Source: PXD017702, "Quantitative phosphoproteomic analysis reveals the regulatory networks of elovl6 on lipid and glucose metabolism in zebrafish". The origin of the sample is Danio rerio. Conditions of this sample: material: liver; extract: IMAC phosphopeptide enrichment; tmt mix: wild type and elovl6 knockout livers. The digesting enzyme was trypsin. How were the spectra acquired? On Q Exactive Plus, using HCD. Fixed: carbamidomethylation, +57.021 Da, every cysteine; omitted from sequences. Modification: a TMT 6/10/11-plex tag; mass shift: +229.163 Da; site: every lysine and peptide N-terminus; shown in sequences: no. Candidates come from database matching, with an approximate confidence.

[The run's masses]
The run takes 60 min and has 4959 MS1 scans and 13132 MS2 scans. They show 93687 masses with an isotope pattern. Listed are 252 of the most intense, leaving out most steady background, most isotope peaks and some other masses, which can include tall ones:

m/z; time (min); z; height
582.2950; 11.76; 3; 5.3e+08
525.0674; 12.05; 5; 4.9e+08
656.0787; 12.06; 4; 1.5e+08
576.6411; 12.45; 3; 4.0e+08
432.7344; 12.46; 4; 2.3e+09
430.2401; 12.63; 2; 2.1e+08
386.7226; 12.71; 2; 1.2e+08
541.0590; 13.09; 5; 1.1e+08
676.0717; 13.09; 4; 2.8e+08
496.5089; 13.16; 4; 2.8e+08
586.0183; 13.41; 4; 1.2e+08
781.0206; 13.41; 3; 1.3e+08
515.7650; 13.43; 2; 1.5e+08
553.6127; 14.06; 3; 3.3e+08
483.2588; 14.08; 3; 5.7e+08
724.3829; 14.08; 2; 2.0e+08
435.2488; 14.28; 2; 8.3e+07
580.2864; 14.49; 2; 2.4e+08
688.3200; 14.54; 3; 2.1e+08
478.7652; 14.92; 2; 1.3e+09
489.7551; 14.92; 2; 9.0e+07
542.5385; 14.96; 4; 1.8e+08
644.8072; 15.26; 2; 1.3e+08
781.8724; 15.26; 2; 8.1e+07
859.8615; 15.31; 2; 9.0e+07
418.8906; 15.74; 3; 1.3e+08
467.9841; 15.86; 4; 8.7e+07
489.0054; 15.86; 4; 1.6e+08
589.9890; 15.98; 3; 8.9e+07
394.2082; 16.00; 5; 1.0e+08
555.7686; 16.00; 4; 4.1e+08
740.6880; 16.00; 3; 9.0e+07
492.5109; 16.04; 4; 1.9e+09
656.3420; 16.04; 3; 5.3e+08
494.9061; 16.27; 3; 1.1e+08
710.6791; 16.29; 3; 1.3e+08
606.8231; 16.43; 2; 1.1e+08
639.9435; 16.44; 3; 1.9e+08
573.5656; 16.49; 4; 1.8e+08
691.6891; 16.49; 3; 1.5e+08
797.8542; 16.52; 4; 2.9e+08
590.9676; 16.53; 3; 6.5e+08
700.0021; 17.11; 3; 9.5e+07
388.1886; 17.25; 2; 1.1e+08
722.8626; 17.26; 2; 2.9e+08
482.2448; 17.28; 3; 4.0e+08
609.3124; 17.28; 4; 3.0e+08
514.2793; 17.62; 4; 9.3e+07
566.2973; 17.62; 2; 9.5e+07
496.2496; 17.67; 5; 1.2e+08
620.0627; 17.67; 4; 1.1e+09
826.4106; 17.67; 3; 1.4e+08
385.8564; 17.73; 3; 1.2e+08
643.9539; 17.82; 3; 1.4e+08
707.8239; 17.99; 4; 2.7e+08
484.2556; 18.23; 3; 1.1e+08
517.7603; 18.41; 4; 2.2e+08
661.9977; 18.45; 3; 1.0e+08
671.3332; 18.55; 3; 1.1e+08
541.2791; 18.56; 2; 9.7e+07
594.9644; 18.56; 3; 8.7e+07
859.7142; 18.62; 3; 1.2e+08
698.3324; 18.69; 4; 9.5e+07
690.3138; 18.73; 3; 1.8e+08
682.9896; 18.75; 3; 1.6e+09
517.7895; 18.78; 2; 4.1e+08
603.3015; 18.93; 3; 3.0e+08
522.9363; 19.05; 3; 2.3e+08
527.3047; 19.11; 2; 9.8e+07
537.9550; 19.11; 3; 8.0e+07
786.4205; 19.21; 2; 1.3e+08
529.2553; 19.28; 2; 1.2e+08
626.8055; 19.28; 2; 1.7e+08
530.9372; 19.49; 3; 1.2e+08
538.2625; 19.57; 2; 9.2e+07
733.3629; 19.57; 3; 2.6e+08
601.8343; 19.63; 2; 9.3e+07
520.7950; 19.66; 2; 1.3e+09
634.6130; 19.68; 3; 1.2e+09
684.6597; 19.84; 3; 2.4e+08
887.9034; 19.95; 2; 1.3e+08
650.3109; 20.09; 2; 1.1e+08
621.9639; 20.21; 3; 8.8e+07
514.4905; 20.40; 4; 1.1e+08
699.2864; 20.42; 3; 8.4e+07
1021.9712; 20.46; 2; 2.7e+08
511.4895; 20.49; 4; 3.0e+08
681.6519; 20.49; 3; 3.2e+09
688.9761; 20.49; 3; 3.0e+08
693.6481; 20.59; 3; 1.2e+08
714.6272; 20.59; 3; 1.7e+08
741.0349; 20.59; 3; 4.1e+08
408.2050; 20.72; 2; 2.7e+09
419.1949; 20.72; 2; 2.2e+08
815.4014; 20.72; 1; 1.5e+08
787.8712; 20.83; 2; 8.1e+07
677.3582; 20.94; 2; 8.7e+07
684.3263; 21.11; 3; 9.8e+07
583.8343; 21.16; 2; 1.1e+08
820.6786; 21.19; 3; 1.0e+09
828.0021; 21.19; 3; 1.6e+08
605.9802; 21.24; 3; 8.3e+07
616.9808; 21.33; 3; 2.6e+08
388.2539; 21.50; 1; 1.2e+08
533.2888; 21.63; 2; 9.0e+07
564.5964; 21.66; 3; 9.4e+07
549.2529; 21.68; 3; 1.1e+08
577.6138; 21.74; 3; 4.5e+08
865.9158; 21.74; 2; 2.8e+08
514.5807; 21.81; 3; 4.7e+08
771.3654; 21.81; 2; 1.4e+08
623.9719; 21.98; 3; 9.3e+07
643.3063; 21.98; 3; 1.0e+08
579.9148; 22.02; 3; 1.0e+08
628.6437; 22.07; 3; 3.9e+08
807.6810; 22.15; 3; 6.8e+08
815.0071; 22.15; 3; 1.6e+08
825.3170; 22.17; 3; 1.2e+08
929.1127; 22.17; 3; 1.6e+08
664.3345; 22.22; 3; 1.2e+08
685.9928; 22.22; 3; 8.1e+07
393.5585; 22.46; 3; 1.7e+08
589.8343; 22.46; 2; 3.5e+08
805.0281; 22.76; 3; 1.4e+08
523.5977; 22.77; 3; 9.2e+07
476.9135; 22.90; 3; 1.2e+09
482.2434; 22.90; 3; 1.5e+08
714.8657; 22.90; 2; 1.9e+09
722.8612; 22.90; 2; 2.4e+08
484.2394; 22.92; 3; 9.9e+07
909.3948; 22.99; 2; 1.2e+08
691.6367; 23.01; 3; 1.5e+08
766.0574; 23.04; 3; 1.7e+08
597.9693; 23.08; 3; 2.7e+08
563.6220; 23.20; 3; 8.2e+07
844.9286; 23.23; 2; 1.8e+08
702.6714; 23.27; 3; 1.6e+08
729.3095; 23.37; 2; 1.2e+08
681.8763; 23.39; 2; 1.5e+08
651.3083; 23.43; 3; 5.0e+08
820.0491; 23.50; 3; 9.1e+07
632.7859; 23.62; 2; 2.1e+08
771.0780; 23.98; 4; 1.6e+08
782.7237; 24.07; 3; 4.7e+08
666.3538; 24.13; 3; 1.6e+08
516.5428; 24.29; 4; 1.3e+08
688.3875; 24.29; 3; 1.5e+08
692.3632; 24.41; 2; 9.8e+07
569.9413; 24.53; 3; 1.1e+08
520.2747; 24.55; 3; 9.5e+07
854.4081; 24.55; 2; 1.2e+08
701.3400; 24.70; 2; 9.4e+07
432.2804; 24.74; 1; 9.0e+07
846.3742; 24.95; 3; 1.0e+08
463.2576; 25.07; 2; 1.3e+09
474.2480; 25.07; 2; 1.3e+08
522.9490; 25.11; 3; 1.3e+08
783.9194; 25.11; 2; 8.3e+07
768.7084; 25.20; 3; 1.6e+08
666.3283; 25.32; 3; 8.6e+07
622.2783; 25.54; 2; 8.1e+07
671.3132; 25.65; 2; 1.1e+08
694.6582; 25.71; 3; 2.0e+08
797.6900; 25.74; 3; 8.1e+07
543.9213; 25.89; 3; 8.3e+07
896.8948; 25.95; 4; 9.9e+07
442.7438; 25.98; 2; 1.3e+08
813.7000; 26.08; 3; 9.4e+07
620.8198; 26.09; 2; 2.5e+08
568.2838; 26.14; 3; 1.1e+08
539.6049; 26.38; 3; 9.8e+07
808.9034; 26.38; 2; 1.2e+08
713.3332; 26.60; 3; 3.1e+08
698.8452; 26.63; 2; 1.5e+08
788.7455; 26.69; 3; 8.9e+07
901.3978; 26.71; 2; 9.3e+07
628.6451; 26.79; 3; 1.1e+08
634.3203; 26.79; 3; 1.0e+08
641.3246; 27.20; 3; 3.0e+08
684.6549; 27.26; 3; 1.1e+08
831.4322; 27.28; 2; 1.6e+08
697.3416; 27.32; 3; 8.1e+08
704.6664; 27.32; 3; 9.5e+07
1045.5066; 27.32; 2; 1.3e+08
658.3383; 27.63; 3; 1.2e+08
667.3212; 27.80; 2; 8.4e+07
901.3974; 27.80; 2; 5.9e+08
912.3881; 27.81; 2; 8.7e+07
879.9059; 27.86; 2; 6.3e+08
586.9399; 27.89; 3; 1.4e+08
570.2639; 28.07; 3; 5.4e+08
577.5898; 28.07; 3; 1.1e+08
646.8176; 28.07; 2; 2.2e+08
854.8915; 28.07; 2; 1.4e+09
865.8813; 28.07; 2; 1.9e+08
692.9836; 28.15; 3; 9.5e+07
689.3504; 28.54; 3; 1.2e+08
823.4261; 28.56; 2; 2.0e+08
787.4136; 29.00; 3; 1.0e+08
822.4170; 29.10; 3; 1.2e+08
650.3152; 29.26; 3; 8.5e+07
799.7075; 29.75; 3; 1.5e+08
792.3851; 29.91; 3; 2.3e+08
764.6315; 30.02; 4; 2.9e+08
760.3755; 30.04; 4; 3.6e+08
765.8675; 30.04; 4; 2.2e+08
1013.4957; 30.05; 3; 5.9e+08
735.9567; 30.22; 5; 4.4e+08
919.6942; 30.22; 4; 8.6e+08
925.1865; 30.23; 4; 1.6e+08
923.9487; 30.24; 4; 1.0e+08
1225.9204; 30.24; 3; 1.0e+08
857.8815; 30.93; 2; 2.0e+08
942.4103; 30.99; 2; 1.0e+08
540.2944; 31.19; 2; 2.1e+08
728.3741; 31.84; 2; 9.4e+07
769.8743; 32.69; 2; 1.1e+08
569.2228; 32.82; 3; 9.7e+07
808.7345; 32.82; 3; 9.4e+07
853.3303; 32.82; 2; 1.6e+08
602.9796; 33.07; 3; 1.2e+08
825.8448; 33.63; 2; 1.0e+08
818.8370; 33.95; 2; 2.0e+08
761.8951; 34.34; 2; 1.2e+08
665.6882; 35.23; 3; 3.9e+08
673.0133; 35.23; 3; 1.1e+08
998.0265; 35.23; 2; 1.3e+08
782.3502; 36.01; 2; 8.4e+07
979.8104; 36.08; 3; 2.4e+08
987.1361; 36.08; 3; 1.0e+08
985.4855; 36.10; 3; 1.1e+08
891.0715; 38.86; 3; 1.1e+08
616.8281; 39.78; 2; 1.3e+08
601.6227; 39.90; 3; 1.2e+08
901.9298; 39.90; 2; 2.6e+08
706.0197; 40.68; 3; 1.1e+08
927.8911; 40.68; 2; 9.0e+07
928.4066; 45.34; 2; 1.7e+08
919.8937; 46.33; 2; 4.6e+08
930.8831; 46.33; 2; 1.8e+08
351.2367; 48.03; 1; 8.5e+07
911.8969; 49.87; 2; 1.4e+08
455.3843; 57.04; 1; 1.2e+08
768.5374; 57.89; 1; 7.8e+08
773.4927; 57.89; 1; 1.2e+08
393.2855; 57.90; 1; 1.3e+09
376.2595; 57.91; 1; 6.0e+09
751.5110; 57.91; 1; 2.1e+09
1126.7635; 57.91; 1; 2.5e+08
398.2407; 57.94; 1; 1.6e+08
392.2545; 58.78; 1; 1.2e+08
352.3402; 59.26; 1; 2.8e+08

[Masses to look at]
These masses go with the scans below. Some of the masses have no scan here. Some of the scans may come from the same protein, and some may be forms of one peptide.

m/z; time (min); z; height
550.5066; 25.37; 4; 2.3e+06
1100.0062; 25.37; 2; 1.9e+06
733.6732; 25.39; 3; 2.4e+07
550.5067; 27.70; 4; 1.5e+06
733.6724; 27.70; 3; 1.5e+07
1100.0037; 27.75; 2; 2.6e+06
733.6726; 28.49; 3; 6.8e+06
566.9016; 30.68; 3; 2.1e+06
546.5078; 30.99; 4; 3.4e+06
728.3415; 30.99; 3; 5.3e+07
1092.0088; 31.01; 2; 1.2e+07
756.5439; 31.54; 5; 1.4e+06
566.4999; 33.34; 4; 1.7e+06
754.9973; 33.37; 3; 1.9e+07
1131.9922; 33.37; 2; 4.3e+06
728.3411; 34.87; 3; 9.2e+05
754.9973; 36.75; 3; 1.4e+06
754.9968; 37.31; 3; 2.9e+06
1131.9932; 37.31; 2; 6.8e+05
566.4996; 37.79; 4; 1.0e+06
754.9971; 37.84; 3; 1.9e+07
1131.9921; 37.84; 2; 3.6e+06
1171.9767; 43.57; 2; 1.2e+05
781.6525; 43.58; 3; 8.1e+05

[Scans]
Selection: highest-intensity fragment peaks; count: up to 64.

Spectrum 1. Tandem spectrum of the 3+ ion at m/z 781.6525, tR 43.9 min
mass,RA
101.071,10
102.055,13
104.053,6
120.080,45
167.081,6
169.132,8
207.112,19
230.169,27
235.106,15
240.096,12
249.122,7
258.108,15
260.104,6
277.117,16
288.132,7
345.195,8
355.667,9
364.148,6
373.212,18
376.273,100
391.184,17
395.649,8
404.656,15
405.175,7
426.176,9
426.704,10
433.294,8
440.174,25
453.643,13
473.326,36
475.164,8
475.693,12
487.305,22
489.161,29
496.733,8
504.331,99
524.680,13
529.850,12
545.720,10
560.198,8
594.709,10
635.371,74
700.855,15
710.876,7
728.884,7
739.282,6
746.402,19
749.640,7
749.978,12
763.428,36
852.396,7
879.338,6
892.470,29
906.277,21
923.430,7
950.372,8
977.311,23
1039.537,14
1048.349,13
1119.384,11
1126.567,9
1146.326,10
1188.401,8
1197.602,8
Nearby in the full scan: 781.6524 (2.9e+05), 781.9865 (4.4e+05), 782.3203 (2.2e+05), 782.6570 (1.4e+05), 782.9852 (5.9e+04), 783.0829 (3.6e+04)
Proposed sequence: DTS(ph)S(ph)GS(ph)AAASFEQMQK (prob. 0.55) / DT(ph)S(ph)SGS(ph)AAASFEQMQK (prob. 0.20) / DT(ph)SS(ph)GS(ph)AAASFEQMQK (prob. 0.20)
Positional isomers that this scan does not fully resolve.
From: Vitellogenin 1 (vtg1, Q1LWN2)
Peak identities (top candidate):
m/z 376.273: y1
m/z 504.331: y2
m/z 635.371: y3
m/z 120.080: F immonium
m/z 763.428: y4
m/z 892.470: y5
m/z 230.169: intact tag
m/z 977.311: b7-H3PO4
m/z 487.305: y2-NH3
m/z 906.277: b6-H3PO4
m/z 207.112: int. SF-CO
m/z 746.402: y4-NH3
m/z 277.117: int. FE
m/z 235.106: int. SF
m/z 258.108: int. EQ
m/z 1039.537: y6
m/z 1048.349: b8-H3PO4
m/z 102.055: E immonium
m/z 240.096: int. EQ-H2O
m/z 1119.384: b9-H3PO4
m/z 1146.326: b8
m/z 101.071: Q immonium
m/z 1126.567: y7
m/z 345.195: b1
m/z 1197.602: y8
m/z 405.175: int. FEQ
m/z 249.122: int. FE-CO
m/z 739.282: b5-H3PO4
m/z 364.148: int. SFE
m/z 260.104: int. QM
m/z 104.053: M immonium

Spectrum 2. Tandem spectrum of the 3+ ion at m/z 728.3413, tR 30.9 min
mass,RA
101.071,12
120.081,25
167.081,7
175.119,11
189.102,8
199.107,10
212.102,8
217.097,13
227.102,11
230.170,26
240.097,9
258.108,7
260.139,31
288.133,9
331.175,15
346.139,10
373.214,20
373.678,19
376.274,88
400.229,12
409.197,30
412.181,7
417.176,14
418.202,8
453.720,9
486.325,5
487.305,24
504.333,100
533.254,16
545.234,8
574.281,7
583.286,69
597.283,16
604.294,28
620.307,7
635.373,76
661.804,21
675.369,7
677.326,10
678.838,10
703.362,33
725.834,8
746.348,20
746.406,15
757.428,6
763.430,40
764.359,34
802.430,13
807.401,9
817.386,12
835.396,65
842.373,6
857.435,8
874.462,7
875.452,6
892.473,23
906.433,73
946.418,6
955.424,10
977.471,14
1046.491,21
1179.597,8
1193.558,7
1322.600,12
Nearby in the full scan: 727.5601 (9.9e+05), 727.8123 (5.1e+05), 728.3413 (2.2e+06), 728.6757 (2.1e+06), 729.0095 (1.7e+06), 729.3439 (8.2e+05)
Proposed sequence: DTSSGSAAAS(ph)FEQMQK (prob. 0.99)
From: Vitellogenin 1 (vtg1, Q1LWN2)
Peak identities:
m/z 504.333: y2
m/z 376.274: y1
m/z 635.373: y3
m/z 906.433: b8
m/z 835.396: b7
m/z 763.430: y4
m/z 764.359: b6
m/z 230.170: intact tag
m/z 120.081: F immonium
m/z 487.305: y2-NH3
m/z 892.473: y5
m/z 1046.491: b10-H3PO4
m/z 746.348: b6-H2O
m/z 746.406: y4-NH3
m/z 977.471: b9
m/z 101.071: Q immonium
m/z 1322.600: b12-H3PO4
m/z 817.386: b7-H2O
m/z 677.326: b5
m/z 807.401: a7
m/z 240.097: int. EQ-H2O
m/z 1179.597: y8-H3PO4
m/z 1193.558: b11-H3PO4
m/z 874.462: y5-H2O
m/z 258.108: int. EQ
m/z 620.307: b4
m/z 875.452: y5-NH3
m/z 486.325: y2-H2O

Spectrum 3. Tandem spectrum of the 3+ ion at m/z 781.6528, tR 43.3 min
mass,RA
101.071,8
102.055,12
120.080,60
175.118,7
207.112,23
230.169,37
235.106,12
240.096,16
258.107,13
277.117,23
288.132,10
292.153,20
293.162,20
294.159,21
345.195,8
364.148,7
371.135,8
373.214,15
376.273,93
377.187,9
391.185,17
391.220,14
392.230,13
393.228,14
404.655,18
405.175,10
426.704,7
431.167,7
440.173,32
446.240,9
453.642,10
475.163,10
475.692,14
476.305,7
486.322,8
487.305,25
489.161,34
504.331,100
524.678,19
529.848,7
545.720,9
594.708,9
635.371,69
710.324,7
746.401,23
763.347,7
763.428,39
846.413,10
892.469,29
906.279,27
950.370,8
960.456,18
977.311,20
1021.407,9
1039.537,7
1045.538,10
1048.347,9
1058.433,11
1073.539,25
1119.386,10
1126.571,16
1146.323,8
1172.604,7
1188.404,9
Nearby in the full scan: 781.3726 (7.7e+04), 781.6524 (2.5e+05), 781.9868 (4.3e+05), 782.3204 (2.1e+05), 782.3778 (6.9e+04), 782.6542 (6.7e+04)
Against scan 2, this peptide measures about 159.93 Da heavier. The peaks in common include scan 2's y1, y2, y3, y4 and y5.
Proposed sequence: DTS(ph)S(ph)GS(ph)AAASFEQMQK (prob. 0.90)
From: Vitellogenin 1 (vtg1, Q1LWN2)
Peak identities:
m/z 504.331: y2
m/z 376.273: y1
m/z 635.371: y3
m/z 120.080: F immonium
m/z 763.428: y4
m/z 230.169: intact tag
m/z 892.469: y5
m/z 906.279: b6-H3PO4
m/z 487.305: y2-NH3
m/z 207.112: int. SF-CO
m/z 746.401: y4-NH3
m/z 277.117: int. FE
m/z 977.311: b7-H3PO4
m/z 1126.571: y7
m/z 240.096: int. EQ-H2O
m/z 258.107: int. EQ
m/z 235.106: int. SF
m/z 102.055: E immonium
m/z 405.175: int. FEQ
m/z 1119.386: b9-H3PO4
m/z 1048.347: b8-H3PO4
m/z 446.240: b2
m/z 345.195: b1
m/z 101.071: Q immonium
m/z 486.322: y2-H2O
m/z 1146.323: b8
m/z 364.148: int. SFE
m/z 1039.537: y6

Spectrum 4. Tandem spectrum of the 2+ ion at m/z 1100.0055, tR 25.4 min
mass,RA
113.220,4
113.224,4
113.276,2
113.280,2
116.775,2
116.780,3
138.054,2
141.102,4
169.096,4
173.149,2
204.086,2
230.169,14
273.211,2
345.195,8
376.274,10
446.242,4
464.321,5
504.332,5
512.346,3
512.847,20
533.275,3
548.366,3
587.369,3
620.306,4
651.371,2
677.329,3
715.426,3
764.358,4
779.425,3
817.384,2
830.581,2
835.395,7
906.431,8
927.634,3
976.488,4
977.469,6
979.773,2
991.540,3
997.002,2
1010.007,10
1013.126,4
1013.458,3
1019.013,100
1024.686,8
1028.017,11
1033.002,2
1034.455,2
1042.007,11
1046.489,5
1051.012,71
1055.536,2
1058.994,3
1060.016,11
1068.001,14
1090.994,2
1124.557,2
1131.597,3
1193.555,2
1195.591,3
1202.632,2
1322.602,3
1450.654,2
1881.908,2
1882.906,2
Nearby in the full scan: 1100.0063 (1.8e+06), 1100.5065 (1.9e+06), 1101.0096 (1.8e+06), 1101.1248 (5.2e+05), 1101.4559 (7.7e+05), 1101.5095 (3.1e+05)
Against scan 2, this peptide measures about 15.99 Da heavier. The peaks in common include that scan's b4, b5, b6, b7, b8, b9, y1 and y2. Shifted by that mass: that scan's y3 to 651.371, y4 to 779.425.
Proposed sequence: DTSSGSAAAS(ph)FEQM(ox)QK (prob. 0.99)
From: Vitellogenin 1 (vtg1, Q1LWN2)
Peak identities:
m/z 1051.012: prec-H3PO4²⁺
m/z 230.169: intact tag
m/z 1068.001: prec-CH4SO²⁺
m/z 376.274: y1
m/z 345.195: b1
m/z 906.431: b8
m/z 835.395: b7
m/z 977.469: b9
m/z 504.332: y2
m/z 1046.489: b10-H3PO4
m/z 764.358: b6
m/z 620.306: b4
m/z 446.242: b2
m/z 715.426: y4-CH4SO
m/z 677.329: b5
m/z 533.275: b3
m/z 779.425: y4
m/z 587.369: y3-CH4SO
m/z 1195.591: y8-H3PO4
m/z 1322.602: b12-H3PO4
m/z 991.540: y6-CH4SO
m/z 1124.557: y7-H3PO4
m/z 1090.994: prec-H2O²⁺
m/z 1055.536: y6
m/z 1193.555: b11-H3PO4
m/z 1450.654: b13-H3PO4
m/z 817.384: b7-H2O
m/z 651.371: y3

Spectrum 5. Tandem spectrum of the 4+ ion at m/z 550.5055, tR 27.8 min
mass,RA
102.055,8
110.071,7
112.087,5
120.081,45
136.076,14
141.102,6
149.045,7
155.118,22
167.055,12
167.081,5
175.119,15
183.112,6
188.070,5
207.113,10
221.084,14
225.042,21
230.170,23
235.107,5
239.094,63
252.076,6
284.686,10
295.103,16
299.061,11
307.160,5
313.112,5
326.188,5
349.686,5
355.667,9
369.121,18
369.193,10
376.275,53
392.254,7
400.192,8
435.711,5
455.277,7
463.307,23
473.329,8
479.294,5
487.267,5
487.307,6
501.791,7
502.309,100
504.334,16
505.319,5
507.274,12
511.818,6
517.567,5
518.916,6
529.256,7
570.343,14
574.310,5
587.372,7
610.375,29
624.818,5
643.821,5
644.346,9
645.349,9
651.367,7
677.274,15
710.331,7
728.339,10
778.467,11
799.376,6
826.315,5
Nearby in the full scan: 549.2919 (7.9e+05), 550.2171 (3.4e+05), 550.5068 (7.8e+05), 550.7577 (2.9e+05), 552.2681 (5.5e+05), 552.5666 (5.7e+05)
Proposed sequence: DTS(ph)SGSAAASFEQM(ox)QK (prob. 0.20) / DTSS(ph)GSAAASFEQM(ox)QK (prob. 0.20) / DT(ph)SSGSAAASFEQM(ox)QK (prob. 0.10) / DTSSGS(ph)AAASFEQM(ox)QK (prob. 0.05)
Positional isomers that this scan does not fully resolve.
From: Vitellogenin 1 (vtg1, Q1LWN2), if the peptide is right
Peak identities (top candidate):
m/z 376.275: y1
m/z 120.081: F immonium
m/z 230.170: intact tag
m/z 504.334: y2
m/z 102.055: E immonium
m/z 587.372: y3-CH4SO
m/z 651.367: y3
m/z 487.307: y2-NH3
m/z 826.315: b6-H2O
m/z 326.188: y3²⁺

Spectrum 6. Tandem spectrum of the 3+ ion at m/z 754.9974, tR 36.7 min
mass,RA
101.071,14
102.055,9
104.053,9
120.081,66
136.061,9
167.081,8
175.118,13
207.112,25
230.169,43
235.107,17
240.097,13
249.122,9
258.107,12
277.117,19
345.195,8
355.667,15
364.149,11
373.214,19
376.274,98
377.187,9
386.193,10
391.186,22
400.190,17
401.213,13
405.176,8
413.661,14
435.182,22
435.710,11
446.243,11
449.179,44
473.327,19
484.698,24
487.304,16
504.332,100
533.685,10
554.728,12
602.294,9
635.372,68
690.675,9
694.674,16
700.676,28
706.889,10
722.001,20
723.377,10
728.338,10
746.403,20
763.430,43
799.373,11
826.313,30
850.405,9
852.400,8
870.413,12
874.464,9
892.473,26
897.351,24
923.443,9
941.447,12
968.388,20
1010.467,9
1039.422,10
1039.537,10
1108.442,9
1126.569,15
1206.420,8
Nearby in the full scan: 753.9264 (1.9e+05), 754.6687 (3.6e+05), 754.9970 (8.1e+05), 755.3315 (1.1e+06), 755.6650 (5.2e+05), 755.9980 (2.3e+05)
Relative to scan 3, the neutral mass is about 79.97 Da lighter. The peaks in common include that scan's b2, y1, y2, y3, y4, y5, y6 and y7.
Proposed sequence: DTS(ph)SGS(ph)AAASFEQMQK (prob. 0.55) / DTSS(ph)GS(ph)AAASFEQMQK (prob. 0.40)
Positional isomers that this scan does not fully resolve.
From: Vitellogenin 1 (vtg1, Q1LWN2)
Peak identities (top candidate):
m/z 504.332: y2
m/z 376.274: y1
m/z 635.372: y3
m/z 120.081: F immonium
m/z 230.169: intact tag
m/z 763.430: y4
m/z 826.313: b6-H3PO4
m/z 892.473: y5
m/z 207.112: int. SF-CO
m/z 897.351: b7-H3PO4
m/z 435.182: int. ASFE
m/z 968.388: b8-H3PO4
m/z 746.403: y4-NH3
m/z 277.117: int. FE
m/z 235.107: int. SF
m/z 487.304: y2-NH3
m/z 1126.569: y7
m/z 101.071: Q immonium
m/z 240.097: int. EQ-H2O
m/z 258.107: int. EQ
m/z 446.243: b2
m/z 364.149: int. SFE
m/z 1039.422: b9-H3PO4
m/z 1039.537: y6
m/z 102.055: E immonium
m/z 249.122: int. FE-CO
m/z 874.464: y5-H2O
m/z 602.294: b4-H3PO4
m/z 104.053: M immonium
m/z 1206.420: b10-H2O
m/z 405.176: int. FEQ
m/z 345.195: b1

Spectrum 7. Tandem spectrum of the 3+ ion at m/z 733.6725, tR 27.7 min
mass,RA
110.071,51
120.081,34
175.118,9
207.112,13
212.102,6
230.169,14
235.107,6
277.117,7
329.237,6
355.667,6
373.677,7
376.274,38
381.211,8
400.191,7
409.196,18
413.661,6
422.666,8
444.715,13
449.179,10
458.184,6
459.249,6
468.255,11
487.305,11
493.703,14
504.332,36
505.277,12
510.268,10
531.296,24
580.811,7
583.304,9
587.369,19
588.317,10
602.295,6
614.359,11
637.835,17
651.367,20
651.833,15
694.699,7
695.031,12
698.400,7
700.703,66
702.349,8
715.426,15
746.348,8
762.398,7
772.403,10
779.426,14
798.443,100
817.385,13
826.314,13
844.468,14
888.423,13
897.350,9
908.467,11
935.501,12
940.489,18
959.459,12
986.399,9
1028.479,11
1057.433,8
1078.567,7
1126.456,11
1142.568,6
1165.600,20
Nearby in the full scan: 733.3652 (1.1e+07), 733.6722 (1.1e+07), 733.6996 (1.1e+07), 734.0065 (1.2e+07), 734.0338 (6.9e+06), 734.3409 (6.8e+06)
Proposed sequence: DTS(ph)SGSAAASFEQM(ox)QK (prob. 0.45) / DTSS(ph)GSAAASFEQM(ox)QK (prob. 0.35) / DT(ph)SSGSAAASFEQM(ox)QK (prob. 0.15)
Positional isomers that this scan does not fully resolve.
From: Vitellogenin 1 (vtg1, Q1LWN2)
Peak identities (top candidate):
m/z 376.274: y1
m/z 504.332: y2
m/z 120.081: F immonium
m/z 651.367: y3
m/z 587.369: y3-CH4SO
m/z 715.426: y4-CH4SO
m/z 779.426: y4
m/z 230.169: intact tag
m/z 844.468: y5-CH4SO
m/z 888.423: b8-H3PO4
m/z 826.314: b6-H2O
m/z 817.385: b7-H3PO4
m/z 959.459: b9-H3PO4
m/z 908.467: y5
m/z 1126.456: b10-H2O
m/z 487.305: y2-NH3
m/z 986.399: b8
m/z 897.350: b7-H2O
m/z 746.348: b6-H3PO4
m/z 1057.433: b9
m/z 1078.567: y7-CH4SO
m/z 762.398: y4-NH3
m/z 602.295: b4-H3PO4
m/z 1142.568: y7

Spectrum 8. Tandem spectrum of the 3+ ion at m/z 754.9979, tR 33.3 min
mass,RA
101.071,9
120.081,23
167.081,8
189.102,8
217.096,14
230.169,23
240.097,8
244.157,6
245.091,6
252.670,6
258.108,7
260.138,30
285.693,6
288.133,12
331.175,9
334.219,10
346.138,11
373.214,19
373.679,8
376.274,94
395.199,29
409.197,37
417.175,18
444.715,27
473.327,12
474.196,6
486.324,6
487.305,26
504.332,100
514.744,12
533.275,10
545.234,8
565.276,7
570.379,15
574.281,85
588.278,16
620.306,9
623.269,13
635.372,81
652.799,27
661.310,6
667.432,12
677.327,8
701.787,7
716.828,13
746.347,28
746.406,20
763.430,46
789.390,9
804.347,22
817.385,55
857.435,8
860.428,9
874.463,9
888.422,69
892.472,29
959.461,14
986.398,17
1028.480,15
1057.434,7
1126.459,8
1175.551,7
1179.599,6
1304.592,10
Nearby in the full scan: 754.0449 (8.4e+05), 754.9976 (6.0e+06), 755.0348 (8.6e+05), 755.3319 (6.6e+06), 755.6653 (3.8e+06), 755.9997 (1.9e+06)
Against scan 3, this peptide measures about 79.96 Da lighter. Shared peaks include scan 3's y1, y2, y3, y4 and y5.
Proposed sequence: DTSSGS(ph)AAAS(ph)FEQMQK (prob. 0.99)
From: Vitellogenin 1 (vtg1, Q1LWN2)
Peak identities:
m/z 504.332: y2
m/z 376.274: y1
m/z 635.372: y3
m/z 888.422: b8-H3PO4
m/z 817.385: b7-H3PO4
m/z 763.430: y4
m/z 892.472: y5
m/z 746.347: b6-H3PO4
m/z 487.305: y2-NH3
m/z 120.081: F immonium
m/z 230.169: intact tag
m/z 746.406: y4-NH3
m/z 986.398: b8
m/z 959.461: b9-H3PO4
m/z 533.275: b3
m/z 101.071: Q immonium
m/z 620.306: b4
m/z 874.463: y5-H2O
m/z 240.097: int. EQ-H2O
m/z 677.327: b5
m/z 1126.459: b10-H3PO4
m/z 1057.434: b9
m/z 258.108: int. EQ
m/z 1179.599: y8-H3PO4
m/z 252.670: y2²⁺
m/z 486.324: y2-H2O
m/z 244.157: y2-NH3²⁺

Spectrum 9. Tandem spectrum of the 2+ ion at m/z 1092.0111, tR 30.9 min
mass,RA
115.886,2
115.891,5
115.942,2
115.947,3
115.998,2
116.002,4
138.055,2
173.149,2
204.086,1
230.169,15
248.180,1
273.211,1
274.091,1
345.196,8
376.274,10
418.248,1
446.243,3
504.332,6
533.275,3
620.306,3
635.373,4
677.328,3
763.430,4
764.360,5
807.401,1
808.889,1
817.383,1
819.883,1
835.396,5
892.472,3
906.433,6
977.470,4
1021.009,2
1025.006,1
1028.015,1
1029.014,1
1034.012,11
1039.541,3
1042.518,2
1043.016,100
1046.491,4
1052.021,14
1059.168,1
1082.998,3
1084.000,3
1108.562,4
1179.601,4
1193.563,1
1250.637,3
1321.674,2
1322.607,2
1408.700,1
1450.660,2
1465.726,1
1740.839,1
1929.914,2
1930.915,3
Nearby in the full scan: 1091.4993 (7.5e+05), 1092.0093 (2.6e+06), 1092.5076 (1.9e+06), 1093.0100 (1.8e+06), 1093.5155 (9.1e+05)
The same neutral mass as scan 2, at another charge and at about the same time. Recurring here: scan 2's b7, b8, b9, y1, y2, y3, y4 and y5.
Proposed sequence: DTSSGSAAAS(ph)FEQMQK (prob. 0.99)
From: Vitellogenin 1 (vtg1, Q1LWN2)
Peak identities:
m/z 1043.016: prec-H3PO4²⁺
m/z 230.169: intact tag
m/z 376.274: y1
m/z 345.196: b1
m/z 906.433: b8
m/z 504.332: y2
m/z 835.396: b7
m/z 764.360: b6
m/z 763.430: y4
m/z 1179.601: y8-H3PO4
m/z 635.373: y3
m/z 1046.491: b10-H3PO4
m/z 977.470: b9
m/z 1108.562: y7-H3PO4
m/z 1039.541: y6
m/z 446.243: b2
m/z 533.275: b3
m/z 1250.637: y9-H3PO4
m/z 620.306: b4
m/z 1082.998: prec-H2O²⁺
m/z 677.328: b5
m/z 892.472: y5
m/z 1322.607: b12-H3PO4
m/z 1321.674: y10-H3PO4
m/z 1450.660: b13-H3PO4
m/z 807.401: a7
m/z 1193.563: b11-H3PO4
m/z 817.383: b7-H2O
m/z 1465.726: y12-H3PO4
m/z 1408.700: y11-H3PO4
m/z 418.248: a2
m/z 1740.839: y15-H3PO4

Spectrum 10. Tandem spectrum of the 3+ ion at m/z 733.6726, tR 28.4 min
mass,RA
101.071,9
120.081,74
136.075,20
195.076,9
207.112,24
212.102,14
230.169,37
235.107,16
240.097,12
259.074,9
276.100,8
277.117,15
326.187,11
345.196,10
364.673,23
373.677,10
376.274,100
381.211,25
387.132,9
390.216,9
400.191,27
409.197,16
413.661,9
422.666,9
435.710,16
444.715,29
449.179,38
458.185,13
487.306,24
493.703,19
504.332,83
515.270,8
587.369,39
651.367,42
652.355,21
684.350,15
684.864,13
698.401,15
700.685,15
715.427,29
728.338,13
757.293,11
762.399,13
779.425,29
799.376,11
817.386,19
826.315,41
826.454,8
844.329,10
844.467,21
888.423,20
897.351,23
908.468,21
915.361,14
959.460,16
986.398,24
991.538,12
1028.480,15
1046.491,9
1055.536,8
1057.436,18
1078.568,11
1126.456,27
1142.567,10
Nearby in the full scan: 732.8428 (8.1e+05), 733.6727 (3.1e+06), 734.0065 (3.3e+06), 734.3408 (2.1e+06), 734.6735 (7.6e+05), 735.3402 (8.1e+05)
The same neutral mass as scan 4, in a different charge state, but 3 min later. A modification may sit on another residue here, which would move the fragments between the two sites. Shared peaks include scan 4's b1, y1, y2, y3, y4 and y6.
Proposed sequence: DTS(ph)SGSAAASFEQM(ox)QK (prob. 0.55) / DTSS(ph)GSAAASFEQM(ox)QK (prob. 0.25) / DT(ph)SSGSAAASFEQM(ox)QK (prob. 0.20)
Positional isomers that this scan does not fully resolve.
From: Vitellogenin 1 (vtg1, Q1LWN2)
Peak identities (top candidate):
m/z 376.274: y1
m/z 504.332: y2
m/z 120.081: F immonium
m/z 651.367: y3
m/z 826.315: b6-H2O
m/z 587.369: y3-CH4SO
m/z 230.169: intact tag
m/z 779.425: y4
m/z 715.427: y4-CH4SO
m/z 1126.456: b10-H2O
m/z 986.398: b8
m/z 487.306: y2-NH3
m/z 207.112: int. SF-CO
m/z 897.351: b7-H2O
m/z 844.467: y5-CH4SO
m/z 908.468: y5
m/z 888.423: b8-H3PO4
m/z 817.386: b7-H3PO4
m/z 1057.436: b9
m/z 235.107: int. SF
m/z 959.460: b9-H3PO4
m/z 277.117: int. FE
m/z 915.361: b7
m/z 762.399: y4-NH3
m/z 991.538: y6-CH4SO
m/z 1078.568: y7-CH4SO
m/z 326.187: y3²⁺
m/z 757.293: b5
m/z 1142.567: y7
m/z 345.196: b1
m/z 844.329: b6
m/z 101.071: Q immonium
m/z 390.216: y4²⁺
m/z 1046.491: b10-H3PO4
m/z 515.270: b3-H3PO4
m/z 1055.536: y6
m/z 276.100: int. QM(ox)

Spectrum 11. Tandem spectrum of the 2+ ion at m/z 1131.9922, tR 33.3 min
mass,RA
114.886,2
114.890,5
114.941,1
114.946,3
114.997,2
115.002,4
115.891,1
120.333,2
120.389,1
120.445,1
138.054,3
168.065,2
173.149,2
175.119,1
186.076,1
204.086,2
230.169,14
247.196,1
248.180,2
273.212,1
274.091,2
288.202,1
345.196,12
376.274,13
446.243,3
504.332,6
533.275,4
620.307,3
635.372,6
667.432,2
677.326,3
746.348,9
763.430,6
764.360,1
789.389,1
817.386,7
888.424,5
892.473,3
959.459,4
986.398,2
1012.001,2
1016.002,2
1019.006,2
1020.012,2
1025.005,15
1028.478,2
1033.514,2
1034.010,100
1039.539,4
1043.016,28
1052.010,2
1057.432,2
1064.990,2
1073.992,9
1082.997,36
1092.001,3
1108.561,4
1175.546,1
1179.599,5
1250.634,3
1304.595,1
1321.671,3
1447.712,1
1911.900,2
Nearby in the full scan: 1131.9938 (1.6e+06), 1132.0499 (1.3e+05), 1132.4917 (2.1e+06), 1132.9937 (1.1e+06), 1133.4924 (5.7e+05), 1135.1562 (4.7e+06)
The same neutral mass as scan 8, in a different charge state and at about the same time. The peaks in common include scan 8's b5, b8, b9, y1, y2, y3, y4 and y5.
Proposed sequence: DTSSGS(ph)AAAS(ph)FEQMQK (prob. 0.99)
From: Vitellogenin 1 (vtg1, Q1LWN2)
Peak identities:
m/z 1082.997: prec-H3PO4²⁺
m/z 230.169: intact tag
m/z 376.274: y1
m/z 345.196: b1
m/z 746.348: b6-H3PO4
m/z 817.386: b7-H3PO4
m/z 504.332: y2
m/z 763.430: y4
m/z 635.372: y3
m/z 1179.599: y8-H3PO4
m/z 888.424: b8-H3PO4
m/z 1039.539: y6
m/z 533.275: b3
m/z 1108.561: y7-H3PO4
m/z 959.459: b9-H3PO4
m/z 677.326: b5
m/z 446.243: b2
m/z 1250.634: y9-H3PO4
m/z 1321.671: y10-H3PO4
m/z 892.473: y5
m/z 620.307: b4
m/z 986.398: b8
m/z 1057.432: b9

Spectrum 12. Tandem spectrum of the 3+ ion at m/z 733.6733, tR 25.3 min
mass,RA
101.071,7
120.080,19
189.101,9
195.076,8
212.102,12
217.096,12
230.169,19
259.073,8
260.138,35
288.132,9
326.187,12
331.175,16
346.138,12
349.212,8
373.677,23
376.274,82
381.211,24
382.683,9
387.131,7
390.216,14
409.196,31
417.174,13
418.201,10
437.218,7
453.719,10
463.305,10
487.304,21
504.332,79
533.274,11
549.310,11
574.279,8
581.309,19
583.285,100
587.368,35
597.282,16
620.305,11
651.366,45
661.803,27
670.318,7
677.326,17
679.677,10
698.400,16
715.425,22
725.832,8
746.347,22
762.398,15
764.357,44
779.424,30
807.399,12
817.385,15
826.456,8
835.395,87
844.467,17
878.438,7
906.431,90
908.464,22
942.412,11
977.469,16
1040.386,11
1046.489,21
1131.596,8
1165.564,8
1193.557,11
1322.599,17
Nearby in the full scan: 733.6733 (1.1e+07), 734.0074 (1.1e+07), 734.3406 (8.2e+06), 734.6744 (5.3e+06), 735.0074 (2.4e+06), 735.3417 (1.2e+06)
The same neutral mass as scan 4, at another charge and at about the same time. Recurring here: that scan's b6, b7, b8, b9, y1, y2, y3 and y4.
Proposed sequence: DTSSGSAAAS(ph)FEQM(ox)QK (prob. 0.99)
From: Vitellogenin 1 (vtg1, Q1LWN2)
Peak identities:
m/z 906.431: b8
m/z 835.395: b7
m/z 376.274: y1
m/z 504.332: y2
m/z 651.366: y3
m/z 764.357: b6
m/z 587.368: y3-CH4SO
m/z 779.424: y4
m/z 746.347: b6-H2O
m/z 908.464: y5
m/z 715.425: y4-CH4SO
m/z 1046.489: b10-H3PO4
m/z 487.304: y2-NH3
m/z 230.169: intact tag
m/z 120.080: F immonium
m/z 1322.599: b12-H3PO4
m/z 844.467: y5-CH4SO
m/z 677.326: b5
m/z 977.469: b9
m/z 762.398: y4-NH3
m/z 817.385: b7-H2O
m/z 390.216: y4²⁺
m/z 807.399: a7
m/z 326.187: y3²⁺
m/z 1193.557: b11-H3PO4
m/z 533.274: b3
m/z 620.305: b4
m/z 878.438: a8
m/z 101.071: Q immonium

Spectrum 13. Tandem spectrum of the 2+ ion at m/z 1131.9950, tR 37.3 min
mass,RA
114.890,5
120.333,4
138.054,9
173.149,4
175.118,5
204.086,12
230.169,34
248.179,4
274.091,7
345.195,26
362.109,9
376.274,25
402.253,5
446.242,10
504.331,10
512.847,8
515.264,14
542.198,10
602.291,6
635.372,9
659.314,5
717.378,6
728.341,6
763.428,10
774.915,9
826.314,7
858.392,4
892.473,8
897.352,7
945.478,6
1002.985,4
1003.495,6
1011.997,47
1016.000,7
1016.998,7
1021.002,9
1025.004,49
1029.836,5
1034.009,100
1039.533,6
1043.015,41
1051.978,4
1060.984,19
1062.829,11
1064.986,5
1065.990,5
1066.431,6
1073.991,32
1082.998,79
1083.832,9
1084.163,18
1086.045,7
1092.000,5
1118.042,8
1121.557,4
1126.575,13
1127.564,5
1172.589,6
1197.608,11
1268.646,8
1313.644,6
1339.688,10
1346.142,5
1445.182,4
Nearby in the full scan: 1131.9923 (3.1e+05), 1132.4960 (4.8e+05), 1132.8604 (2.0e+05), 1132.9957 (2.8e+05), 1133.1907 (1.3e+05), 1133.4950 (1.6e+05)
The same neutral mass as scan 8, in a different charge state, but 4 min later. A modification may sit on another residue here, which would move the fragments between the two sites. The peaks in common include scan 8's y1, y2, y3, y4 and y5.
Proposed sequence: DTS(ph)SGS(ph)AAASFEQMQK (prob. 0.60) / DTSS(ph)GS(ph)AAASFEQMQK (prob. 0.35)
Positional isomers that this scan does not fully resolve.
From: Vitellogenin 1 (vtg1, Q1LWN2)
Peak identities (top candidate):
m/z 1082.998: prec-H3PO4²⁺
m/z 230.169: intact tag
m/z 345.195: b1
m/z 376.274: y1
m/z 515.264: b3-H3PO4
m/z 1126.575: y7
m/z 1197.608: y8
m/z 446.242: b2
m/z 504.331: y2
m/z 763.428: y4
m/z 1339.688: y10
m/z 635.372: y3
m/z 1268.646: y9
m/z 892.473: y5
m/z 826.314: b6-H3PO4
m/z 897.352: b7-H3PO4
m/z 1039.533: y6
m/z 602.291: b4-H3PO4
m/z 659.314: b5-H3PO4

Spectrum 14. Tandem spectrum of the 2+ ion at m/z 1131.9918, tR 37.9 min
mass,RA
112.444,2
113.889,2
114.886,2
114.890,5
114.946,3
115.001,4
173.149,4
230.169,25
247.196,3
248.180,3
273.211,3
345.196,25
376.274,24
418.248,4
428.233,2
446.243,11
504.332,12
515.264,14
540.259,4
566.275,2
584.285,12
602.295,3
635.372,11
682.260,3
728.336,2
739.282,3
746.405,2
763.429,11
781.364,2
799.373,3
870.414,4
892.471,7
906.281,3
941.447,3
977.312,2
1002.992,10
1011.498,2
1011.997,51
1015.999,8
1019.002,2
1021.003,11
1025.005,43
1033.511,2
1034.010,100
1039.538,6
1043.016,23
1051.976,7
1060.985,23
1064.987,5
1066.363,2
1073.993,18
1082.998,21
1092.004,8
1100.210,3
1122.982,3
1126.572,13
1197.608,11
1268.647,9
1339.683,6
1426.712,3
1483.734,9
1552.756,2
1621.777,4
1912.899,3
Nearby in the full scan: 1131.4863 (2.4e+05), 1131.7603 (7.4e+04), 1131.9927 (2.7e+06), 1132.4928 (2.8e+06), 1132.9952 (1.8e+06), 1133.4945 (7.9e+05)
The same precursor as scan 11, but 5 min later. A modification may sit on another residue here, which would move the fragments between the two sites. The peaks in common include scan 11's b1, b2, y1, y2, y3, y4, y5 and y6.
Proposed sequence: DTS(ph)S(ph)GSAAASFEQMQK (prob. 0.98)
From: Vitellogenin 1 (vtg1, Q1LWN2)
Peak identities:
m/z 345.196: b1
m/z 230.169: intact tag
m/z 376.274: y1
m/z 1082.998: prec-H3PO4²⁺
m/z 515.264: b3-H3PO4
m/z 1126.572: y7
m/z 504.332: y2
m/z 635.372: y3
m/z 763.429: y4
m/z 1197.608: y8
m/z 446.243: b2
m/z 1268.647: y9
m/z 1483.734: y12
m/z 892.471: y5
m/z 1339.683: y10
m/z 1039.538: y6
m/z 418.248: a2
m/z 1122.982: prec-H2O²⁺
m/z 682.260: b4-H3PO4
m/z 906.281: b6-H2O
m/z 1426.712: y11
m/z 739.282: b5-H3PO4
m/z 1552.756: y13-H3PO4
m/z 977.312: b7-H2O
m/z 428.233: b2-H2O
m/z 1066.363: b8
m/z 746.405: y4-NH3

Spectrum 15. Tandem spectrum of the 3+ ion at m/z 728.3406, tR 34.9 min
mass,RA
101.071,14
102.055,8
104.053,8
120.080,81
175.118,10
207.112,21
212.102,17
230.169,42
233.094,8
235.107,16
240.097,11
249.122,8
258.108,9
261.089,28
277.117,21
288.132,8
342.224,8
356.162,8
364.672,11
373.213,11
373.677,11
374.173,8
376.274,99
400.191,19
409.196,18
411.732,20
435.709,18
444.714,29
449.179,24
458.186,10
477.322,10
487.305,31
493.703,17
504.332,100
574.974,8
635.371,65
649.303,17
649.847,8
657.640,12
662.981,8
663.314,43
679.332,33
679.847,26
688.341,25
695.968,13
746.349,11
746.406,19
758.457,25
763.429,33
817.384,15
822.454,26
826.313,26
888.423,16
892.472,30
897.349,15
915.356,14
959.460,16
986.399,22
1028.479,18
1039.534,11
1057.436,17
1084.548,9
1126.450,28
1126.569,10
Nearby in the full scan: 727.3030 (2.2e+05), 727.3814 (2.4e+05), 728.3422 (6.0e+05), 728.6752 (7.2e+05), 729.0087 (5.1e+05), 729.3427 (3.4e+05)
Proposed sequence: DTS(ph)SGSAAASFEQMQK (prob. 0.45) / DTSS(ph)GSAAASFEQMQK (prob. 0.40) / DT(ph)SSGSAAASFEQMQK (prob. 0.15)
Positional isomers that this scan does not fully resolve.
From: Vitellogenin 1 (vtg1, Q1LWN2)
Peak identities (top candidate):
m/z 504.332: y2
m/z 376.274: y1
m/z 120.080: F immonium
m/z 635.371: y3
m/z 230.169: intact tag
m/z 763.429: y4
m/z 487.305: y2-NH3
m/z 892.472: y5
m/z 1126.450: b10-H2O
m/z 826.313: b6-H2O
m/z 986.399: b8
m/z 207.112: int. SF-CO
m/z 277.117: int. FE
m/z 746.406: y4-NH3
m/z 1057.436: b9
m/z 235.107: int. SF
m/z 959.460: b9-H3PO4
m/z 888.423: b8-H3PO4
m/z 817.384: b7-H3PO4
m/z 897.349: b7-H2O
m/z 101.071: Q immonium
m/z 915.356: b7
m/z 240.097: int. EQ-H2O
m/z 1039.534: y6
m/z 746.349: b6-H3PO4
m/z 1126.569: y7
m/z 258.108: int. EQ
m/z 102.055: E immonium
m/z 104.053: M immonium
m/z 249.122: int. FE-CO

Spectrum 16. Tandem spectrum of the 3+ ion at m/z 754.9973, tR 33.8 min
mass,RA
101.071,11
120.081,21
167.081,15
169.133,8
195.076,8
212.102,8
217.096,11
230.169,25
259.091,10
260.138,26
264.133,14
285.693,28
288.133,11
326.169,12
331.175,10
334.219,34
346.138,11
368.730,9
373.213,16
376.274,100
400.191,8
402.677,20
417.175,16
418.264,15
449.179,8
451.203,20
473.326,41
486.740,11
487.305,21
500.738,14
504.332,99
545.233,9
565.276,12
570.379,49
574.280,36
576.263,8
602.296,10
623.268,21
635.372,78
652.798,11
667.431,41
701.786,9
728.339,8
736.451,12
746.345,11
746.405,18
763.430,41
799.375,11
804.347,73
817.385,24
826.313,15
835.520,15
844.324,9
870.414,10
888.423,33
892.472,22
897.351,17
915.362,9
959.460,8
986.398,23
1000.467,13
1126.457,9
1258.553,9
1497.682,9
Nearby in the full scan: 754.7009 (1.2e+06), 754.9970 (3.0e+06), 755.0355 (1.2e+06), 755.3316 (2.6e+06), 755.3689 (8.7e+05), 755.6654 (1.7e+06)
Proposed sequence: DTS(ph)SGSAAAS(ph)FEQMQK (prob. 0.45) / DTSS(ph)GSAAAS(ph)FEQMQK (prob. 0.40) / DT(ph)SSGSAAAS(ph)FEQMQK (prob. 0.15)
Positional isomers that this scan does not fully resolve.
From: Vitellogenin 1 (vtg1, Q1LWN2)
Peak identities (top candidate):
m/z 376.274: y1
m/z 504.332: y2
m/z 635.372: y3
m/z 763.430: y4
m/z 888.423: b8-H3PO4
m/z 230.169: intact tag
m/z 817.385: b7-H3PO4
m/z 986.398: b8
m/z 892.472: y5
m/z 120.081: F immonium
m/z 487.305: y2-NH3
m/z 746.405: y4-NH3
m/z 897.351: b7-H2O
m/z 826.313: b6-H2O
m/z 101.071: Q immonium
m/z 746.345: b6-H3PO4
m/z 602.296: b4-H3PO4
m/z 915.362: b7
m/z 1126.457: b10-H3PO4
m/z 844.324: b6
m/z 959.460: b9-H3PO4

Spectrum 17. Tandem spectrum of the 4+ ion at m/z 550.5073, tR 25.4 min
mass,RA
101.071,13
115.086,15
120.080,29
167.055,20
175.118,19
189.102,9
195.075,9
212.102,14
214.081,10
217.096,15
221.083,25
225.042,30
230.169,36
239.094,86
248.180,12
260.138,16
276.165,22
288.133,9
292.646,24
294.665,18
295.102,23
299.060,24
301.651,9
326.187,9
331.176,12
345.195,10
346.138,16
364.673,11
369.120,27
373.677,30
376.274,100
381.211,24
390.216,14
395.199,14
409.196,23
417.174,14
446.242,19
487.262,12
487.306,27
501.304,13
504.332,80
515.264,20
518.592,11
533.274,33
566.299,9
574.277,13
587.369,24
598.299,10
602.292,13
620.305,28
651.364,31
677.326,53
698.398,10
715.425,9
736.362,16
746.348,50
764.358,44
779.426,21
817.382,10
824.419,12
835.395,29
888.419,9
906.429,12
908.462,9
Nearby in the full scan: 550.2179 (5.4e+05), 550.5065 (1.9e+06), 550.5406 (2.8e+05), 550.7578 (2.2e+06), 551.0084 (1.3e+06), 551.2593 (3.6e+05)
Same neutral mass as scan 12, at another charge and at about the same time. Shared peaks include scan 12's b8, y1, y2, y3, y3²⁺, y4, y4²⁺ and y5.
Proposed sequence: DTSSGSAAAS(ph)FEQM(ox)QK (prob. 0.99)
From: Vitellogenin 1 (vtg1, Q1LWN2)
Peak identities:
m/z 376.274: y1
m/z 504.332: y2
m/z 677.326: b5
m/z 746.348: b6-H2O
m/z 764.358: b6
m/z 230.169: intact tag
m/z 533.274: b3
m/z 651.364: y3
m/z 835.395: b7
m/z 120.080: F immonium
m/z 620.305: b4
m/z 487.306: y2-NH3
m/z 587.369: y3-CH4SO
m/z 779.426: y4
m/z 515.264: b3-H2O
m/z 446.242: b2
m/z 736.362: a6
m/z 390.216: y4²⁺
m/z 101.071: Q immonium
m/z 602.292: b4-H2O
m/z 906.429: b8
m/z 598.299: y8-H3PO4²⁺
m/z 817.382: b7-H2O
m/z 345.195: b1
m/z 326.187: y3²⁺
m/z 715.425: y4-CH4SO
m/z 908.462: y5
m/z 888.419: b8-H2O

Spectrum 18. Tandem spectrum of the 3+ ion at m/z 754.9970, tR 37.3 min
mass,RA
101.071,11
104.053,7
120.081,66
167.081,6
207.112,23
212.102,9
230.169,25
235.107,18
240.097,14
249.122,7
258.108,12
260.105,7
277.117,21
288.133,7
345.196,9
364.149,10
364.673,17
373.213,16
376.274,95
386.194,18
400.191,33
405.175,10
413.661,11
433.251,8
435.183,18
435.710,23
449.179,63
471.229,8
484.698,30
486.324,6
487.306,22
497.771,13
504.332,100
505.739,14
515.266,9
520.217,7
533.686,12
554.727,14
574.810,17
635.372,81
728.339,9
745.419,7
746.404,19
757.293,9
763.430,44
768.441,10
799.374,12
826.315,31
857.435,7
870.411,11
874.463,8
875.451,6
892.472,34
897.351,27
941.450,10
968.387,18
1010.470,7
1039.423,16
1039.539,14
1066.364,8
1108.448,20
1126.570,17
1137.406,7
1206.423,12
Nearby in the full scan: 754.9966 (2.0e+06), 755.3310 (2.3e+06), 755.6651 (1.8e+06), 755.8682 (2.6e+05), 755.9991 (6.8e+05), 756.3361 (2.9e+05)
The same neutral mass as scan 14, at another charge. A modification may sit on another residue here, which would move the fragments between the two sites. Recurring here: scan 14's b8, y1, y2, y3, y4, y5, y6 and y7.
Proposed sequence: DTS(ph)SGS(ph)AAASFEQMQK (prob. 0.55) / DTSS(ph)GS(ph)AAASFEQMQK (prob. 0.25) / DT(ph)SSGS(ph)AAASFEQMQK (prob. 0.15)
Positional isomers that this scan does not fully resolve.
From: Vitellogenin 1 (vtg1, Q1LWN2)
Peak identities (top candidate):
m/z 504.332: y2
m/z 376.274: y1
m/z 635.372: y3
m/z 120.081: F immonium
m/z 763.430: y4
m/z 892.472: y5
m/z 826.315: b6-H3PO4
m/z 897.351: b7-H3PO4
m/z 230.169: intact tag
m/z 207.112: int. SF-CO
m/z 487.306: y2-NH3
m/z 277.117: int. FE
m/z 746.404: y4-NH3
m/z 235.107: int. SF
m/z 968.387: b8-H3PO4
m/z 435.183: int. ASFE
m/z 1126.570: y7
m/z 1039.423: b9-H3PO4
m/z 1039.539: y6
m/z 240.097: int. EQ-H2O
m/z 1206.423: b10-H2O
m/z 258.108: int. EQ
m/z 101.071: Q immonium
m/z 405.175: int. FEQ
m/z 364.149: int. SFE
m/z 757.293: b5
m/z 345.196: b1
m/z 515.266: b3-H3PO4
m/z 1066.364: b8
m/z 874.463: y5-H2O
m/z 260.105: int. QM
m/z 249.122: int. FE-CO
m/z 745.419: y4-H2O
m/z 104.053: M immonium
m/z 1137.406: b9
m/z 486.324: y2-H2O
m/z 875.451: y5-NH3

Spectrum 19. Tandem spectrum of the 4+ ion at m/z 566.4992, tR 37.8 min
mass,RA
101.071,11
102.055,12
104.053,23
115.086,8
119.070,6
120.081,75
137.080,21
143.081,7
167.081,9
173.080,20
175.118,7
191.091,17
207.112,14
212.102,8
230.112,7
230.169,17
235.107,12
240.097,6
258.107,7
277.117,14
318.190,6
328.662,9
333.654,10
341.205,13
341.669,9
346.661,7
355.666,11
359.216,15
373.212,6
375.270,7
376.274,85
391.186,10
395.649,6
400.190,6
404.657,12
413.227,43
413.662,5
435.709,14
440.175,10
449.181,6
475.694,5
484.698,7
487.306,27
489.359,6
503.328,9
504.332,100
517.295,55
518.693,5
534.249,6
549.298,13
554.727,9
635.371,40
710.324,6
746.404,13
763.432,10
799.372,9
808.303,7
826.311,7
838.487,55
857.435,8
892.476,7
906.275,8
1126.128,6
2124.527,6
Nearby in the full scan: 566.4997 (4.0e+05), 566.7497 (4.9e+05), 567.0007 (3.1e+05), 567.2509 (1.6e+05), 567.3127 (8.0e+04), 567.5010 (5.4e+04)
Proposed sequence: DTS(ph)S(ph)GSAAASFEQMQK (prob. 0.35) / DT(ph)SS(ph)GSAAASFEQMQK (prob. 0.20) / DT(ph)S(ph)SGSAAASFEQMQK (prob. 0.20) / DTS(ph)SGS(ph)AAASFEQMQK (prob. 0.05)
Positional isomers that this scan does not fully resolve.
From: Vitellogenin 1 (vtg1, Q1LWN2), if the peptide is right
Peak identities (top candidate):
m/z 504.332: y2
m/z 376.274: y1
m/z 120.081: F immonium
m/z 635.371: y3
m/z 487.306: y2-NH3
m/z 104.053: M immonium
m/z 230.169: intact tag
m/z 746.404: y4-NH3
m/z 102.055: E immonium
m/z 101.071: Q immonium
m/z 763.432: y4
m/z 906.275: b6-H2O
m/z 212.102: int. SAA-H2O
m/z 826.311: b6-H3PO4
m/z 230.112: int. SAA
m/z 892.476: y5
m/z 318.190: y3²⁺

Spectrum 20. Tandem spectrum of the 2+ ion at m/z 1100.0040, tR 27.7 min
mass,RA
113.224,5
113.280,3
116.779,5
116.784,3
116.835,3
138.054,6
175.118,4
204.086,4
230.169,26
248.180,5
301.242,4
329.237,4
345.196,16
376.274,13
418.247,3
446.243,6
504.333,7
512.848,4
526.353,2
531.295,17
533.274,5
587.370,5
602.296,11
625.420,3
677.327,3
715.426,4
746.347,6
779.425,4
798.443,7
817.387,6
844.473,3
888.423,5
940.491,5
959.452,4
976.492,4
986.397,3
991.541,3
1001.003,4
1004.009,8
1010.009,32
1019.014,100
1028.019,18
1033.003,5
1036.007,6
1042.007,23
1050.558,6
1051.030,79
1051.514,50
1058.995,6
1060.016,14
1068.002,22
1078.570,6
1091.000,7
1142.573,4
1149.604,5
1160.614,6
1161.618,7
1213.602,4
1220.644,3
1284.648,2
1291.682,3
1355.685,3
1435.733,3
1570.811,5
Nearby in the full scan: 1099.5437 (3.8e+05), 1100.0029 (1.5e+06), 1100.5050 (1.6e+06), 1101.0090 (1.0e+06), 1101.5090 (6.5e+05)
The same precursor as scan 4, but 2 min later. A modification may sit on another residue here, which would move the fragments between the two sites. Recurring here: scan 4's b1, b2, b3, b5, y1, y2 and y4.
Proposed sequence: DTSSGS(ph)AAASFEQM(ox)QK (prob. 0.90) / DTSS(ph)GSAAASFEQM(ox)QK (prob. 0.10)
Positional isomers that this scan does not fully resolve.
From: Vitellogenin 1 (vtg1, Q1LWN2)
Peak identities (top candidate):
m/z 230.169: intact tag
m/z 1068.002: prec-CH4SO²⁺
m/z 345.196: b1
m/z 376.274: y1
m/z 602.296: b4-H2O
m/z 504.333: y2
m/z 1091.000: prec-H2O²⁺
m/z 1078.570: y7-CH4SO
m/z 746.347: b6-H3PO4
m/z 446.243: b2
m/z 817.387: b7-H3PO4
m/z 587.370: y3-CH4SO
m/z 888.423: b8-H3PO4
m/z 1149.604: y8-CH4SO
m/z 533.274: b3
m/z 779.425: y4
m/z 715.426: y4-CH4SO
m/z 1142.573: y7
m/z 959.452: b9-H3PO4
m/z 1213.602: y8
m/z 991.541: y6-CH4SO
m/z 1220.644: y9-CH4SO
m/z 1355.685: y10
m/z 1291.682: y10-CH4SO
m/z 844.473: y5-CH4SO
m/z 418.247: a2
m/z 986.397: b8
m/z 677.327: b5
m/z 1284.648: y9

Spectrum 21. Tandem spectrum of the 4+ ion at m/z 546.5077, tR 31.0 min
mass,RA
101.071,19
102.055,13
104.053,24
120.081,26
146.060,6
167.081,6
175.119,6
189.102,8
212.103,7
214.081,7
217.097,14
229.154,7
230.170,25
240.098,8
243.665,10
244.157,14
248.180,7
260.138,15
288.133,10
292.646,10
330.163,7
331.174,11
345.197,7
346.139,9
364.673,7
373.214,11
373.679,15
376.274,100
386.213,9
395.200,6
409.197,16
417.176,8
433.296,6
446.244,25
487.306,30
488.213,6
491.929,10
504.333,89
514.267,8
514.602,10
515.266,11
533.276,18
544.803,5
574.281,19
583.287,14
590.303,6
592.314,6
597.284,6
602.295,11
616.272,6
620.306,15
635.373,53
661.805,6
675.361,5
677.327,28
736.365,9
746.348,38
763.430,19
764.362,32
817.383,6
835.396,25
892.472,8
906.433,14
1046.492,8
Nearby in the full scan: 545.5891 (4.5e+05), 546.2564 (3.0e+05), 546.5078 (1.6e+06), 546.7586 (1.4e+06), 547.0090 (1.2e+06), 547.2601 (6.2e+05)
The same neutral mass as scan 2, in a different charge state and at about the same time. Shared peaks include scan 2's b6, b7, b8, y1, y2, y3, y4 and y5.
Proposed sequence: DTSSGSAAAS(ph)FEQMQK (prob. 0.99)
From: Vitellogenin 1 (vtg1, Q1LWN2)
Peak identities:
m/z 376.274: y1
m/z 504.333: y2
m/z 635.373: y3
m/z 746.348: b6-H2O
m/z 764.362: b6
m/z 487.306: y2-NH3
m/z 677.327: b5
m/z 120.081: F immonium
m/z 446.244: b2
m/z 835.396: b7
m/z 230.170: intact tag
m/z 104.053: M immonium
m/z 763.430: y4
m/z 101.071: Q immonium
m/z 533.276: b3
m/z 620.306: b4
m/z 906.433: b8
m/z 244.157: y2-NH3²⁺
m/z 102.055: E immonium
m/z 515.266: b3-H2O
m/z 602.295: b4-H2O
m/z 736.365: a6
m/z 1046.492: b10-H3PO4
m/z 892.472: y5
m/z 345.197: b1
m/z 817.383: b7-H2O
m/z 592.314: a4
m/z 590.303: y8-H3PO4²⁺

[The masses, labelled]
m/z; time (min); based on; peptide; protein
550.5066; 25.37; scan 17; DTSSGSAAAS(ph)FEQM(ox)QK; vtg1
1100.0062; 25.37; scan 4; DTSSGSAAAS(ph)FEQM(ox)QK; vtg1
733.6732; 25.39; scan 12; DTSSGSAAAS(ph)FEQM(ox)QK; vtg1
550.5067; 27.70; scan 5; DTS(ph)SGSAAASFEQM(ox)QK (only a guess); vtg1, if the peptide is right
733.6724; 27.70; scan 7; DTS(ph)SGSAAASFEQM(ox)QK (site uncertain); vtg1
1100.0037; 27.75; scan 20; DTSSGS(ph)AAASFEQM(ox)QK (site uncertain); vtg1
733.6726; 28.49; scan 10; DTS(ph)SGSAAASFEQM(ox)QK (site uncertain); vtg1
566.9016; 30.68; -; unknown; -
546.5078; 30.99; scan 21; DTSSGSAAAS(ph)FEQMQK; vtg1
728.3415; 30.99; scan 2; DTSSGSAAAS(ph)FEQMQK; vtg1
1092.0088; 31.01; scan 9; DTSSGSAAAS(ph)FEQMQK; vtg1
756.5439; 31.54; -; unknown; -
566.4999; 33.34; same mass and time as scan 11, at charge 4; DTSSGS(ph)AAAS(ph)FEQMQK; vtg1
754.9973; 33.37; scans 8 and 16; DTSSGS(ph)AAAS(ph)FEQMQK; vtg1
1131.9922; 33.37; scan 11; DTSSGS(ph)AAAS(ph)FEQMQK; vtg1
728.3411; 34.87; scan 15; DTS(ph)SGSAAASFEQMQK (site uncertain); vtg1
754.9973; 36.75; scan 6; DTS(ph)SGS(ph)AAASFEQMQK (site uncertain); vtg1
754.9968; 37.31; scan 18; DTS(ph)SGS(ph)AAASFEQMQK (site uncertain); vtg1
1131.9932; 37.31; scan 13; DTS(ph)SGS(ph)AAASFEQMQK (site uncertain); vtg1
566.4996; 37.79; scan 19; DTS(ph)S(ph)GSAAASFEQMQK (only a guess); vtg1, if the peptide is right
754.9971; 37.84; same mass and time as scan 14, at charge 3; DTS(ph)S(ph)GSAAASFEQMQK; vtg1
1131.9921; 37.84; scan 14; DTS(ph)S(ph)GSAAASFEQMQK; vtg1
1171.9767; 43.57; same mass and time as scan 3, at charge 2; DTS(ph)S(ph)GS(ph)AAASFEQMQK; vtg1
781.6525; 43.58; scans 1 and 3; DTS(ph)S(ph)GS(ph)AAASFEQMQK; vtg1